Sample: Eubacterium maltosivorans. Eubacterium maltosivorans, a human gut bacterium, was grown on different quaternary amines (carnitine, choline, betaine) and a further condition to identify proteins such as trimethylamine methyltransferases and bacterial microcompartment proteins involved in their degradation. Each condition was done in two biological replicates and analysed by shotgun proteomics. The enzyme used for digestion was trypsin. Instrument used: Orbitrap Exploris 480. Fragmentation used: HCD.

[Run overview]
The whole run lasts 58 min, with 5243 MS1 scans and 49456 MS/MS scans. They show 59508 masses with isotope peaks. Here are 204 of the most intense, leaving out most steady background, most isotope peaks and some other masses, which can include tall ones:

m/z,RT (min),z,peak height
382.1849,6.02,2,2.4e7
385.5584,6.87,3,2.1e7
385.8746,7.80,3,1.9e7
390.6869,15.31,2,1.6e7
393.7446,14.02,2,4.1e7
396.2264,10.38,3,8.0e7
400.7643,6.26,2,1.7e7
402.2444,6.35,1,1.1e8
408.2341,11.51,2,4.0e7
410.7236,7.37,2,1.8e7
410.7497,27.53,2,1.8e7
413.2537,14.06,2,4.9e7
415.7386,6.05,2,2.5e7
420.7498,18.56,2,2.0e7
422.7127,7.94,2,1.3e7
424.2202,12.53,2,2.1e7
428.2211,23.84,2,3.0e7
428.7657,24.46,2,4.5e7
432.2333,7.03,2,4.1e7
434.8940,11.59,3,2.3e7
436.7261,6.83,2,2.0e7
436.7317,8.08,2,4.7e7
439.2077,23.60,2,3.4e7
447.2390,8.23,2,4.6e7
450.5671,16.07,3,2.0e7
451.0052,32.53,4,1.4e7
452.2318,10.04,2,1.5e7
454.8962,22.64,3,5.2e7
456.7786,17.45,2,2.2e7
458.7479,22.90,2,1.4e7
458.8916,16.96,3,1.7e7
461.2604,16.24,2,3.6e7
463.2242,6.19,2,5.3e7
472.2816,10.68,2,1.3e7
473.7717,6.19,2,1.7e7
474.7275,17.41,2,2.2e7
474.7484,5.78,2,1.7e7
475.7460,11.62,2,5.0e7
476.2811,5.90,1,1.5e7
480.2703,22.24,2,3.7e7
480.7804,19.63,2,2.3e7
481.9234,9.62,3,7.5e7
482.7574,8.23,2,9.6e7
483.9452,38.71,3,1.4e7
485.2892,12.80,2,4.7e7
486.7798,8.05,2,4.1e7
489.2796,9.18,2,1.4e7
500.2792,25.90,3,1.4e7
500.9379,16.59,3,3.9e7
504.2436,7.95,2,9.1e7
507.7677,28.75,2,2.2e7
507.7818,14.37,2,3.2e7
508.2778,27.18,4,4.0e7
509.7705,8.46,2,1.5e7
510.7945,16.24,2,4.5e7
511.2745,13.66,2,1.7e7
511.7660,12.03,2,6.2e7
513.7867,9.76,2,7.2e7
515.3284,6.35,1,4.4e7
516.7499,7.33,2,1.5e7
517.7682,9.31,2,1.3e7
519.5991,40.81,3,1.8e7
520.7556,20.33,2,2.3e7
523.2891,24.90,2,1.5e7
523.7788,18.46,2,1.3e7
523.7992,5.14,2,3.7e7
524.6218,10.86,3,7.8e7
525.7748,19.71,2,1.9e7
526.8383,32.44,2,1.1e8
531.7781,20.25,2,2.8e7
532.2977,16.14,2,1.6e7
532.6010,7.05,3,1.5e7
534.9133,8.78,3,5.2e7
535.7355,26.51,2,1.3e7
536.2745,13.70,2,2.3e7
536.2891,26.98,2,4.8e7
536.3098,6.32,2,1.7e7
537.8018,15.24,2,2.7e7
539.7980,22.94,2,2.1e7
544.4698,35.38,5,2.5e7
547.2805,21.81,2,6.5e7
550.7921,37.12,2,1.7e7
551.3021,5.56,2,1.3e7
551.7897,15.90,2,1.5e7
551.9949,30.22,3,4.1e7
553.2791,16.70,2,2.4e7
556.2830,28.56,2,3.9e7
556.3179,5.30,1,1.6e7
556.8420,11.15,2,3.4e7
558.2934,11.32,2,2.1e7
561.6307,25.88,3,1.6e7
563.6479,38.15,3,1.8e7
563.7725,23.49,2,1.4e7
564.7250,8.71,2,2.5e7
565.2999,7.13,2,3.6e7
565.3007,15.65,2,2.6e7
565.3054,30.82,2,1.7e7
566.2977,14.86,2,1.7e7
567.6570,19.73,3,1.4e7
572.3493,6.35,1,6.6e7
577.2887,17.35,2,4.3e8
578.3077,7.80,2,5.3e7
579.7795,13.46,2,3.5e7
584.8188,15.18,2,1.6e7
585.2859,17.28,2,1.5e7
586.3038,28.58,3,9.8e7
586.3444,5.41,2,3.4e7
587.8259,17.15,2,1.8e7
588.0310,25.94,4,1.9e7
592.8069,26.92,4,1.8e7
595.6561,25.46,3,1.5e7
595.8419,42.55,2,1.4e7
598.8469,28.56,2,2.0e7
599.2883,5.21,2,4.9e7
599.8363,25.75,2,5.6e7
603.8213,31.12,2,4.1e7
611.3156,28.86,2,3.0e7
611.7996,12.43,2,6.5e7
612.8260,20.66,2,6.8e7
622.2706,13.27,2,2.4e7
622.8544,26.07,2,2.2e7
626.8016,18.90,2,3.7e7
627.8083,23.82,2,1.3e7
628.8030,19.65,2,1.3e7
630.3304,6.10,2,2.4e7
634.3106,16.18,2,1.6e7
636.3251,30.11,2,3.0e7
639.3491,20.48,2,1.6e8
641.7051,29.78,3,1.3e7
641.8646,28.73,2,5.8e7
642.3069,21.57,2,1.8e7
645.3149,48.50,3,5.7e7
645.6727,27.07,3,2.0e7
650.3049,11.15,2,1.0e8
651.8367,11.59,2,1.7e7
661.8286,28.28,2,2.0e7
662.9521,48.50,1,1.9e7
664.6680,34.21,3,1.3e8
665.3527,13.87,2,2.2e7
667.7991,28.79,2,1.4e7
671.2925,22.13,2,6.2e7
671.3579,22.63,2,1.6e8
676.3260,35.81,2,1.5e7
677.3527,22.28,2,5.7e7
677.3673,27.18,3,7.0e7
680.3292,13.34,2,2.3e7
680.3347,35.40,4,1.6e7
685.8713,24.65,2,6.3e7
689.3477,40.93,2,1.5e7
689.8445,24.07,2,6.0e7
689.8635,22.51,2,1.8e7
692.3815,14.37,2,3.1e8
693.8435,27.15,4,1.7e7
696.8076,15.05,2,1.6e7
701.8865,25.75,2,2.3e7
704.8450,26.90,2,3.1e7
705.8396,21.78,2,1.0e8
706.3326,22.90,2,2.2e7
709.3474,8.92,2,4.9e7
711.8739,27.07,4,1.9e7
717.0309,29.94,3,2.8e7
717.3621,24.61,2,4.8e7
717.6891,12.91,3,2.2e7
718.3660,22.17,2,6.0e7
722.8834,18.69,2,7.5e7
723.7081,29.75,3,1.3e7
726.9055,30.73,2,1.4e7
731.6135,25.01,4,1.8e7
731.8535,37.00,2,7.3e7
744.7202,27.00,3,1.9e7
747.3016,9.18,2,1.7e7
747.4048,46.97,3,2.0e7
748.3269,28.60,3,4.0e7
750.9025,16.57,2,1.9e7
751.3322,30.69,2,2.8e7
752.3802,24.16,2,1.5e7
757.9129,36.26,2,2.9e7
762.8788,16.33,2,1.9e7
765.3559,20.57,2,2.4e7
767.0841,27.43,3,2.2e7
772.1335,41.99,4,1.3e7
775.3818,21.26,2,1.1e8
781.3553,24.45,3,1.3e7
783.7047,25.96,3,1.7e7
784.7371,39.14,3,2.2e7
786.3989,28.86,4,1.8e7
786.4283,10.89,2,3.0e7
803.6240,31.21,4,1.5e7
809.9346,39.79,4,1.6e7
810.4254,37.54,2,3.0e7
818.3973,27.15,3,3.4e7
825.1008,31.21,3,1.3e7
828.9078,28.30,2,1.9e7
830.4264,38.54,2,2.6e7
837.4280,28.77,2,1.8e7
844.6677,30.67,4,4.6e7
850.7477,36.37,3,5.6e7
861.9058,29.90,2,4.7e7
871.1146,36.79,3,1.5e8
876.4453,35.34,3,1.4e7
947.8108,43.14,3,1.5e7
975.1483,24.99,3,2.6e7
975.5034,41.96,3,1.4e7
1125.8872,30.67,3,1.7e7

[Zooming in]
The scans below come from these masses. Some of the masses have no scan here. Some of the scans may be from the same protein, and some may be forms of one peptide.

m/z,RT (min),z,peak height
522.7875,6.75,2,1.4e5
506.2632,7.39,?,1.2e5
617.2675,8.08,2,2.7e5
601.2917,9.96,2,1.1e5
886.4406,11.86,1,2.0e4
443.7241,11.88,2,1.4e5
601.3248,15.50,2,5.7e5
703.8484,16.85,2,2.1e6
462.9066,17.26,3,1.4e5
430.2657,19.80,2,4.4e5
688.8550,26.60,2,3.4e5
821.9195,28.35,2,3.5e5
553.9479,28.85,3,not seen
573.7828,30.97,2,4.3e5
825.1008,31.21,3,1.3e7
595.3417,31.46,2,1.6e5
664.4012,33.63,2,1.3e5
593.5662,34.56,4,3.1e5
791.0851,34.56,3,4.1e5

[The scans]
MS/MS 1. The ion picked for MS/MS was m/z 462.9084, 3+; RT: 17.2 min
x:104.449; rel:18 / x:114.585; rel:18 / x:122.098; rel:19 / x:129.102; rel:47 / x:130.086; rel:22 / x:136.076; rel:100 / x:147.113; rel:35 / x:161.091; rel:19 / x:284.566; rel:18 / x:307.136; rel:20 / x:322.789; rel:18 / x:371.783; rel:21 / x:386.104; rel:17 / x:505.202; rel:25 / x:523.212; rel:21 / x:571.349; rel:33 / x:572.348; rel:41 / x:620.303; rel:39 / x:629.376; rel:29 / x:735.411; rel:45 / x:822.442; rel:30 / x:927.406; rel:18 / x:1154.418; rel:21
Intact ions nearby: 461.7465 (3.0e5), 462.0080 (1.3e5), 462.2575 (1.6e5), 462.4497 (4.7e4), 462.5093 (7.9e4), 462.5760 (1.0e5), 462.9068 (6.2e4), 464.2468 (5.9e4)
Assigned peaks: none
Peptide: not identified

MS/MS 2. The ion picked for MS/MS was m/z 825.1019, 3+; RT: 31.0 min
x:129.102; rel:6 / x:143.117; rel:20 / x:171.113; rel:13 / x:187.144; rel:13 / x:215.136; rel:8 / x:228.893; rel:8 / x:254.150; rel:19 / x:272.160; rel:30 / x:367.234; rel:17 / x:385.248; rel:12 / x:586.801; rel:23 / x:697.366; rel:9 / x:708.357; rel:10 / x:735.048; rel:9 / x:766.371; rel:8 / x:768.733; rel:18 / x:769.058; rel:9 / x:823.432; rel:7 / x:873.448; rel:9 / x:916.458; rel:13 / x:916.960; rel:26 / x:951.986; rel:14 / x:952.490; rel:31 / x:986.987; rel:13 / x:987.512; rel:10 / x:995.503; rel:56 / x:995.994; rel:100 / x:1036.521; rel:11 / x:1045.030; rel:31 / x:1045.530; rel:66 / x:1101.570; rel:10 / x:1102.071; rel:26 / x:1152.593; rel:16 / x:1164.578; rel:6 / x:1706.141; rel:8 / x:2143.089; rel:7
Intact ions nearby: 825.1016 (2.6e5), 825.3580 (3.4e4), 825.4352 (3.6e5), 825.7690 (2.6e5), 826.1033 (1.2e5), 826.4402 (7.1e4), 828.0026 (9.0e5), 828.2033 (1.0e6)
Assigned peaks: 586.801: y11²⁺, 708.357: y13²⁺, 916.458: y17²⁺, 951.986: y18²⁺, 995.503: y19²⁺, 1045.030: y20²⁺, 1101.570: y21²⁺, 171.113: b2, 272.160: b3, 385.248: b4, 129.102: y1-H2O, 986.987: y19-NH3²⁺, 1036.521: y20-NH3²⁺, 254.150: b3-H2O, 367.234: b4-H2O, 143.117: a2, 916.960: y17²⁺ iso1, 952.490: y18²⁺ iso1, 1045.530: y20²⁺ iso1, 1102.071: y21²⁺ iso1
Peptide: GITLVSASTLDKDLRDQVENGGGK
P(correct): 90%
Not ruled out: none
Protein: Large ribosomal subunit protein uL18 (rplR, A0A4P9C8C1)

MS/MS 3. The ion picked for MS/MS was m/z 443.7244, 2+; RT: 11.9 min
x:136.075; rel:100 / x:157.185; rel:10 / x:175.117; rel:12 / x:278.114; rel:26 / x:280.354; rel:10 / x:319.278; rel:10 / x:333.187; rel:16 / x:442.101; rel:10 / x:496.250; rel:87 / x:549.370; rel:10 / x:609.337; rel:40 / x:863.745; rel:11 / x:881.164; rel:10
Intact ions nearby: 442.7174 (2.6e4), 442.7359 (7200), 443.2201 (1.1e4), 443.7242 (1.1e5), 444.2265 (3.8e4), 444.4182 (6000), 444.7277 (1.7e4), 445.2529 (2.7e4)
Assigned peaks: 175.117: y1, 333.187: y3, 496.250: y4, 609.337: y5, 278.114: b3, 136.075: Imm-Y
Peptide: GGYIYTGR
P(correct): 99%
Not ruled out: none
Protein: Large ribosomal subunit protein uL18 (rplR, A0A4P9C8C1)

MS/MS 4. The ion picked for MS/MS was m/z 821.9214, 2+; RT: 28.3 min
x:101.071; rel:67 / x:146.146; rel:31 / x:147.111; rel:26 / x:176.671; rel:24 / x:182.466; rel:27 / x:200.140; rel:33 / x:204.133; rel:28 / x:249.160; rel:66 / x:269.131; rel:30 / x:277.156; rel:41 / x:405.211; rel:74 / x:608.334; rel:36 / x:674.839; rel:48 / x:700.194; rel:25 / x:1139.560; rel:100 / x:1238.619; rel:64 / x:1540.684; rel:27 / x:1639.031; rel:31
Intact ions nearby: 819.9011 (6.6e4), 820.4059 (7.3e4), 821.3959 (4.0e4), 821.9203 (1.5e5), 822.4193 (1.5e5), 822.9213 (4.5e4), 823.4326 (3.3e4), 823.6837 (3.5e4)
Assigned peaks: 147.111: y1, 204.133: y2, 608.334: y6, 1139.560: y11, 1238.619: y12, 277.156: b2, 405.211: b3, 674.839: y13-H2O²⁺, 249.160: a2, 101.071: Imm-Q
Peptide: YLQVSTDEVYGALGK
P(correct): 90%
Not ruled out: none
Protein: dTDP-glucose 4,6-dehydratase (rfbB, A0A4P9C7T4)

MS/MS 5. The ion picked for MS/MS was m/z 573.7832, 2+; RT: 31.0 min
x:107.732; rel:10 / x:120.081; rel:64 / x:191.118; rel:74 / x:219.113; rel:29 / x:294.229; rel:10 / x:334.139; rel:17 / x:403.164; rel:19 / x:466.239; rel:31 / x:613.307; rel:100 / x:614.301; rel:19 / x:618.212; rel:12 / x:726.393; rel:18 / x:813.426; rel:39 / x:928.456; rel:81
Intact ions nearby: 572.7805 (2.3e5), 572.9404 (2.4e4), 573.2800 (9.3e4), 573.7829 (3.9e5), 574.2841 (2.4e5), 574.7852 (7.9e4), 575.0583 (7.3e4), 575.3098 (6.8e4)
Assigned peaks: 466.239: y4, 613.307: y5, 726.393: y6, 813.426: y7, 928.456: y8, 219.113: b2, 334.139: b3, 403.164: b4-H2O, 191.118: a2, 120.081: Imm-F
Peptide: AFDSIFGYAR
P(correct): 99%
Not ruled out: none
Protein: 4-hydroxy-tetrahydrodipicolinate reductase (dapB, A0A4P9CD23)

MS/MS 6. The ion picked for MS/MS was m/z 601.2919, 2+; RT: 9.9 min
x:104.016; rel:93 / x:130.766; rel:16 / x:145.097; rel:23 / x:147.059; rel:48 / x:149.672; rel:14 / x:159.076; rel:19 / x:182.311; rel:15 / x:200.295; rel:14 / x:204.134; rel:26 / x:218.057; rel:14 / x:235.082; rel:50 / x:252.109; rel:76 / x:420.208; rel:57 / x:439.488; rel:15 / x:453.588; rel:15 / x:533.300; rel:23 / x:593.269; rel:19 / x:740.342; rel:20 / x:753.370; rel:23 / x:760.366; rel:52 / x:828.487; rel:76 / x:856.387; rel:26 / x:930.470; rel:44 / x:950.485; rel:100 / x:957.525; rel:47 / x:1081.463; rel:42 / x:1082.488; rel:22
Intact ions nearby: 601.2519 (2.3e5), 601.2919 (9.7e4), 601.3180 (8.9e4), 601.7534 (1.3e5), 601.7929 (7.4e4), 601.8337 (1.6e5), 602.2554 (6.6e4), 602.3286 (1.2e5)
Assigned peaks: 204.134: y2, 593.269: y6, 740.342: y7, 950.485: y9, 252.109: b2, 235.082: b2-NH3
Peptide: NHPLFASC[Propionamide]GGK
P(correct): 35%
Not ruled out: another sequence or form - 65%
Protein: Arginine deiminase (arcA, A0A4P9CAN0), if the peptide is right

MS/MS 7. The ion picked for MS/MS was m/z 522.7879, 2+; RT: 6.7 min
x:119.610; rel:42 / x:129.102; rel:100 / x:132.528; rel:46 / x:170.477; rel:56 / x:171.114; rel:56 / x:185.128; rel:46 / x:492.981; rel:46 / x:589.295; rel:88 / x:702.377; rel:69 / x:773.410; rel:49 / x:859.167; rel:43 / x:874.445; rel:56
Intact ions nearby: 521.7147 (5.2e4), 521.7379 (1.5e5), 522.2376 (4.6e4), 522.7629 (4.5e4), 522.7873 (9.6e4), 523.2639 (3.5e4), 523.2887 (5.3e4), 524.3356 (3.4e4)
Assigned peaks: 589.295: y5, 702.377: y6, 773.410: y7, 874.445: y8, 171.114: b2, 129.102: y1-H2O, 185.128: int AI
Peptide: VATAIQDQAK
P(correct): 90%
Not ruled out: none
Protein: ABC transporter substrate-binding protein (CPZ25_018605, A0A4P9CC44)

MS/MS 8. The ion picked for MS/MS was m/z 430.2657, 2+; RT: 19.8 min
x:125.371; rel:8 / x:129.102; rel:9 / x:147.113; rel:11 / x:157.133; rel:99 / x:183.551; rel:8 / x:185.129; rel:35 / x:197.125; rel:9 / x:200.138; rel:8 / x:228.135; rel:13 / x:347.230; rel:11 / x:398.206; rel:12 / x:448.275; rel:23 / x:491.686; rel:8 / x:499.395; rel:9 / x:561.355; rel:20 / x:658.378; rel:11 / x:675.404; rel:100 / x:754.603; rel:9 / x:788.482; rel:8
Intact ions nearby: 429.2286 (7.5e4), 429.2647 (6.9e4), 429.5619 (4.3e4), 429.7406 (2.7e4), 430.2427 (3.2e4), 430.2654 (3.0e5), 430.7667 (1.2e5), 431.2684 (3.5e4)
Assigned peaks: 147.113: y1, 347.230: y3, 448.275: y4, 561.355: y5, 675.404: y6, 788.482: y7, 185.129: b2, 129.102: y1-H2O, 658.378: y6-NH3, 157.133: a2, 200.138: int LN-CO, 228.135: int LN
Peptide: ALNLTSIK
P(correct): 99%
Not ruled out: none
Protein: Arginine deiminase (arcA, A0A4P9CAN0)

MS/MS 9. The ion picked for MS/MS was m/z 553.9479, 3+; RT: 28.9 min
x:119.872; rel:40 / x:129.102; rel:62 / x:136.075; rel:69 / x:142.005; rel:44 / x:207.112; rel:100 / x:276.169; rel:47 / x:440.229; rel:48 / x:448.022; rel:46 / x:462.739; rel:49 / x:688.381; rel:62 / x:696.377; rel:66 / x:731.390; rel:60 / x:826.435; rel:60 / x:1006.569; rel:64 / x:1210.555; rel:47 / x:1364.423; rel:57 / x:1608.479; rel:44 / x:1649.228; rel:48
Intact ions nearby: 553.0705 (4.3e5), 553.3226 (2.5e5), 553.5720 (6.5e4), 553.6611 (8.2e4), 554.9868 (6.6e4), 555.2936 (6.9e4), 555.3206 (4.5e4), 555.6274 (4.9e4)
Assigned peaks: 276.169: y2, 731.390: y6, 1006.569: y8, 207.112: a2, 136.075: Imm-Y
Peptide: AYGNTFKFPMNITR
P(correct): 50%
Not ruled out: another sequence or form - 50%
Protein: dTDP-glucose 4,6-dehydratase (rfbB, A0A4P9C7T4), if the peptide is right

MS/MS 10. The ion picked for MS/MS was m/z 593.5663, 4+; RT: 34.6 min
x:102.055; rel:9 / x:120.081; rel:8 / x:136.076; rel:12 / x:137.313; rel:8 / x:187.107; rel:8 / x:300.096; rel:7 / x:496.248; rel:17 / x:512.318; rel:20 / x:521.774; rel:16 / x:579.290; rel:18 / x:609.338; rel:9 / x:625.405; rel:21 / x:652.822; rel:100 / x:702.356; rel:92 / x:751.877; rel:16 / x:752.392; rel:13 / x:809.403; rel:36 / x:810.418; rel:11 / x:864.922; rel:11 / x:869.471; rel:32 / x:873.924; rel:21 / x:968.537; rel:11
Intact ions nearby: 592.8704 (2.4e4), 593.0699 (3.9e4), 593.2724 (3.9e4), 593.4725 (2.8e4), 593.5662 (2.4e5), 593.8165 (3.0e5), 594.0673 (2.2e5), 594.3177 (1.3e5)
Assigned peaks: 496.248: y4, 609.338: y5, 521.774: y9²⁺, 579.290: y10²⁺, 652.822: y11²⁺, 702.356: y12²⁺, 809.403: y14²⁺, 873.924: y15²⁺, 512.318: b6, 625.405: b7, 869.471: b9, 968.537: b10, 864.922: y15-H2O²⁺, 102.055: Imm-E, 120.081: Imm-F, 136.076: Imm-Y
Peptide: KALAAGIEDVVFDRGGYIYTGR
P(correct): 90%
Not ruled out: none
Protein: Large ribosomal subunit protein uL18 (rplR, A0A4P9C8C1)

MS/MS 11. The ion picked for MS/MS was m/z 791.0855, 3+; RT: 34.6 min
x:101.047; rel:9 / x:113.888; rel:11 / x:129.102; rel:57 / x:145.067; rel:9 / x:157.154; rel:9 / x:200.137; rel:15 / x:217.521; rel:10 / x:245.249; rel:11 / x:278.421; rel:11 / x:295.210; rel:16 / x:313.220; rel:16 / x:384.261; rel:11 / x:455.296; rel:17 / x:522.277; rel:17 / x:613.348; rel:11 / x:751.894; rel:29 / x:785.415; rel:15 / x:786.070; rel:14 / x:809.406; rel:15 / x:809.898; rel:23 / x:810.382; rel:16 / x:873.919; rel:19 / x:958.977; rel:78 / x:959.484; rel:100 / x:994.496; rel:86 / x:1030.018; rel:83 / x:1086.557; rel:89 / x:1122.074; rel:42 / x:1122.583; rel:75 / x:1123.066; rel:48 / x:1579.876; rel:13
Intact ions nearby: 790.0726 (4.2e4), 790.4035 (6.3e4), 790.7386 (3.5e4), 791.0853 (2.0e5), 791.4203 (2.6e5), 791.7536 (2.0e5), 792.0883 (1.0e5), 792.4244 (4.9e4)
Assigned peaks: 751.894: y13²⁺, 809.406: y14²⁺, 873.919: y15²⁺, 958.977: y17²⁺, 994.496: y18²⁺, 1030.018: y19²⁺, 1086.557: y20²⁺, 1122.074: y21²⁺, 200.137: b2, 313.220: b3, 384.261: b4, 455.296: b5, 295.210: b3-H2O, 785.415: precursor-NH3³⁺, 959.484: y17²⁺ iso1, 1122.583: y21²⁺ iso1
Peptide: KALAAGIEDVVFDRGGYIYTGR
P(correct): 90%
Not ruled out: none
Protein: Large ribosomal subunit protein uL18 (rplR, A0A4P9C8C1)

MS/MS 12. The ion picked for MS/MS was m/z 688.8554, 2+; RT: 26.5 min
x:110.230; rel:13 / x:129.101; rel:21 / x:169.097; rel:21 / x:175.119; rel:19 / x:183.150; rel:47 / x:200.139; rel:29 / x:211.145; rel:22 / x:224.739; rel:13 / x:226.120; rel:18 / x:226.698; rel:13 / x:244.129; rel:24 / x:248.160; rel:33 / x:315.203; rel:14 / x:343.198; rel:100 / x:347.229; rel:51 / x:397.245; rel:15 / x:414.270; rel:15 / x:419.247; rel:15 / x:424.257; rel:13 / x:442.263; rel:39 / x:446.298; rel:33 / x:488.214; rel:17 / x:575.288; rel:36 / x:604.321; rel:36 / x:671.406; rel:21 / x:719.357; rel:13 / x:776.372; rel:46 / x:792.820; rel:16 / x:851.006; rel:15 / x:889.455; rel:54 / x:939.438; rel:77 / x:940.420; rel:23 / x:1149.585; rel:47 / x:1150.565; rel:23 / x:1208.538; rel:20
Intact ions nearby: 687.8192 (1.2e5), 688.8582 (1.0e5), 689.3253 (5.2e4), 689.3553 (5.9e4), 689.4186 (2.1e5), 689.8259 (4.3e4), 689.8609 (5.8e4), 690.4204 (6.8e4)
Assigned peaks: 175.119: y1, 604.321: y5, 719.357: y6, 776.372: y7, 939.438: y8, 1149.585: y10, 575.288: y10²⁺, 200.139: a2
Peptide: NLPIYGDGMQIR
P(correct): 99%
Not ruled out: none
Protein: dTDP-glucose 4,6-dehydratase (rfbB, A0A4P9C7T4)

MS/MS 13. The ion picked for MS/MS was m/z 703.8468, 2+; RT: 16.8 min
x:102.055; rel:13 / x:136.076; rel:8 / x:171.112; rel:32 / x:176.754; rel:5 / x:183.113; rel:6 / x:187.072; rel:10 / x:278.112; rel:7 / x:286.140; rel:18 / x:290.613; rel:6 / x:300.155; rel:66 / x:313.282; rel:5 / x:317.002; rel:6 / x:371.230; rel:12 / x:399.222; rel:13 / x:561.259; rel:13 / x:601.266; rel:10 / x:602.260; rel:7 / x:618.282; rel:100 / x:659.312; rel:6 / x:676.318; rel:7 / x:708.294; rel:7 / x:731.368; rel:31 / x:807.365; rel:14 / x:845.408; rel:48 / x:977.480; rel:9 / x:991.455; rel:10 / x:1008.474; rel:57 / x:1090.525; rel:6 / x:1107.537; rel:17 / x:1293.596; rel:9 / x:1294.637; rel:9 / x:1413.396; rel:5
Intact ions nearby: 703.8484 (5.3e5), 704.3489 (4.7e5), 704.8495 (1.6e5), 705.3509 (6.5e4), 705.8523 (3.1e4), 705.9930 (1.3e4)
Assigned peaks: 561.259: y5, 618.282: y6, 731.368: y7, 845.408: y8, 1008.474: y9, 1107.537: y10, 1293.596: y12, 171.112: b2, 300.155: b3, 399.222: b4, 991.455: y9-NH3, 371.230: a4, 187.072: int GE, 278.112: int YN, 286.140: int GEV, 102.055: Imm-E, 136.076: Imm-Y
Peptide: LGEVYNIGGNNEK
P(correct): 99%
Not ruled out: none
Protein: dTDP-glucose 4,6-dehydratase (rfbB, A0A4P9C7T4)

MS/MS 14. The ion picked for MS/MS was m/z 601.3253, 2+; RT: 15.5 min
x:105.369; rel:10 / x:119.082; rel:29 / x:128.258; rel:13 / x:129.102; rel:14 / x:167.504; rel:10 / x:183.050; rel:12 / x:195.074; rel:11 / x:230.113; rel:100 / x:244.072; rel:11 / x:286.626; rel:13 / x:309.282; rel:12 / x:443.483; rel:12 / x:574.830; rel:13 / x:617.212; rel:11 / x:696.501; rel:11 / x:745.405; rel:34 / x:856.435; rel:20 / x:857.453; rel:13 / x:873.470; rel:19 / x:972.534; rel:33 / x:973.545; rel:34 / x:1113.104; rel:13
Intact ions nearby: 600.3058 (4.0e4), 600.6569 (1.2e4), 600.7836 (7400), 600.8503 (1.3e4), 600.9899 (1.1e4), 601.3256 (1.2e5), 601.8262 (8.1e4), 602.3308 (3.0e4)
Assigned peaks: 745.405: y7, 873.470: y8, 972.534: y9, 230.113: b2, 129.102: y1-H2O, 856.435: y8-NH3, 973.545: y9 iso1
Peptide: TQVQGVEELAK
P(correct): 90%
Not ruled out: none
Protein: Arginine deiminase (arcA, A0A4P9CAN0)

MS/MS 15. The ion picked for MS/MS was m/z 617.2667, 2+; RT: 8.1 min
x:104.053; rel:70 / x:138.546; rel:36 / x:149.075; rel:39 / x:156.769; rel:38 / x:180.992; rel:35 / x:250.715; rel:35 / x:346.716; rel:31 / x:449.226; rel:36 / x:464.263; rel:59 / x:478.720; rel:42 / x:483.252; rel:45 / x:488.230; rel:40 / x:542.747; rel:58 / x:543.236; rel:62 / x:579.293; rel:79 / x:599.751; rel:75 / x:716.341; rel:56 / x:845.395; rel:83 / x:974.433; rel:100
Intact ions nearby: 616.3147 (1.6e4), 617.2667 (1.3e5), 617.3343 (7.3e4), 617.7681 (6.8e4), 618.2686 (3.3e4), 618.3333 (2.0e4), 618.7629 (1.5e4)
Assigned peaks: 464.263: y4, 579.293: y5, 716.341: y6, 845.395: y7, 974.433: y8, 478.720: y8-H2O²⁺, 542.747: y9-H2O²⁺, 543.236: y9-NH3²⁺, 104.053: Imm-M
Peptide: MQEEHDAFAR
P(correct): 99%
Not ruled out: none
Protein: Arginine deiminase (arcA, A0A4P9CAN0)

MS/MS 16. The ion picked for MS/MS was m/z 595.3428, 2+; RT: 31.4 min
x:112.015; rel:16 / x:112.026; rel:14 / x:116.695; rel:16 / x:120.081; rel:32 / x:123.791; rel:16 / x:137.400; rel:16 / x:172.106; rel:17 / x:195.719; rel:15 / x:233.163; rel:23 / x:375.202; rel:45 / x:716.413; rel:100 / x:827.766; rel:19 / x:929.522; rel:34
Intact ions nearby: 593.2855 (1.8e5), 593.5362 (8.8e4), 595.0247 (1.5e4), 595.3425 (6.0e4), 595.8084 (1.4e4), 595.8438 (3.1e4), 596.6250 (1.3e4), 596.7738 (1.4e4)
Assigned peaks: 716.413: y6, 929.522: y8, 375.202: b3, 233.163: a2, 120.081: Imm-F
Peptide: FLNVPMTVIR
P(correct): 90%
Not ruled out: none
Protein: Pur operon repressor (CPZ25_009245, A0A4P9C9L8)

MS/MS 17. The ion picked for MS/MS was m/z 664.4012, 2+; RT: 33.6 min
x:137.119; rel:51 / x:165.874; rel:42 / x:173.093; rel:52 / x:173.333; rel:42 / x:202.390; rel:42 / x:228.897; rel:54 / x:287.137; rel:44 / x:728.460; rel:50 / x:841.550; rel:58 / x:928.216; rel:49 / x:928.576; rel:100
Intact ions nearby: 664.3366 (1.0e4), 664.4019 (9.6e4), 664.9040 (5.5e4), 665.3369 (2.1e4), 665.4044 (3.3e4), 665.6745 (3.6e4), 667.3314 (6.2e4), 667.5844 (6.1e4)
Assigned peaks: 728.460: y7, 841.550: y8, 928.576: y9, 173.093: b2, 287.137: b3
Peptide: TANLSLGINLLAK
P(correct): 90%
Not ruled out: none
Protein: 4-hydroxy-tetrahydrodipicolinate reductase (dapB, A0A4P9CD23)

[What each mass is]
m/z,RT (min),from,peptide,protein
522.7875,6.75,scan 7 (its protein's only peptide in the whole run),VATAIQDQAK,ABC transporter substrate-binding protein (A0A4P9CC44) (rests on one peptide)
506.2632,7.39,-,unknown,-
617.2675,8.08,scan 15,MQEEHDAFAR,arcA
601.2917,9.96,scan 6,NHPLFASC[Propionamide]GGK (only a guess),"arcA, if the peptide is right"
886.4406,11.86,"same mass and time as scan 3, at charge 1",GGYIYTGR,rplR
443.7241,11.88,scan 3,GGYIYTGR,rplR
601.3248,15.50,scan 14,TQVQGVEELAK,arcA
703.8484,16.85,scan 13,LGEVYNIGGNNEK,rfbB
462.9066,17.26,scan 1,unknown,-
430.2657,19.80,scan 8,ALNLTSIK,arcA
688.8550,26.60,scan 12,NLPIYGDGMQIR,rfbB
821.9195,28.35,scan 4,YLQVSTDEVYGALGK,rfbB
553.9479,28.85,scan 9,AYGNTFKFPMNITR (uncertain),"rfbB, if the peptide is right"
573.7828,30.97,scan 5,AFDSIFGYAR,dapB
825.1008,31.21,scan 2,GITLVSASTLDKDLRDQVENGGGK,rplR
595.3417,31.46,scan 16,FLNVPMTVIR,Pur operon repressor (A0A4P9C9L8)
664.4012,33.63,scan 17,TANLSLGINLLAK,dapB
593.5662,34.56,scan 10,KALAAGIEDVVFDRGGYIYTGR,rplR
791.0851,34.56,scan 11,KALAAGIEDVVFDRGGYIYTGR,rplR

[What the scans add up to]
- Scans 2, 3, 10 and 11: 3 peptides of Large ribosomal subunit protein uL18 (rplR, A0A4P9C8C1). These scans cover residues 50-73 and 86-107 of its 122 residues.
- Scans 4, 12 and 13: 3 peptides of dTDP-glucose 4,6-dehydratase (rfbB, A0A4P9C7T4). These scans cover residues 135-149, 218-229 and 250-262 of its 368 residues. Scan 9 may belong here too.
- Scans 5 and 17: 2 peptides of 4-hydroxy-tetrahydrodipicolinate reductase (dapB, A0A4P9CD23). These scans cover residues 67-76 and 109-121 of its 251 residues.
- Scans 8, 14 and 15: 3 peptides of Arginine deiminase (arcA, A0A4P9CAN0). These scans cover residues 49-58, 239-249 and 325-332 of its 411 residues. Scan 6 may belong here too.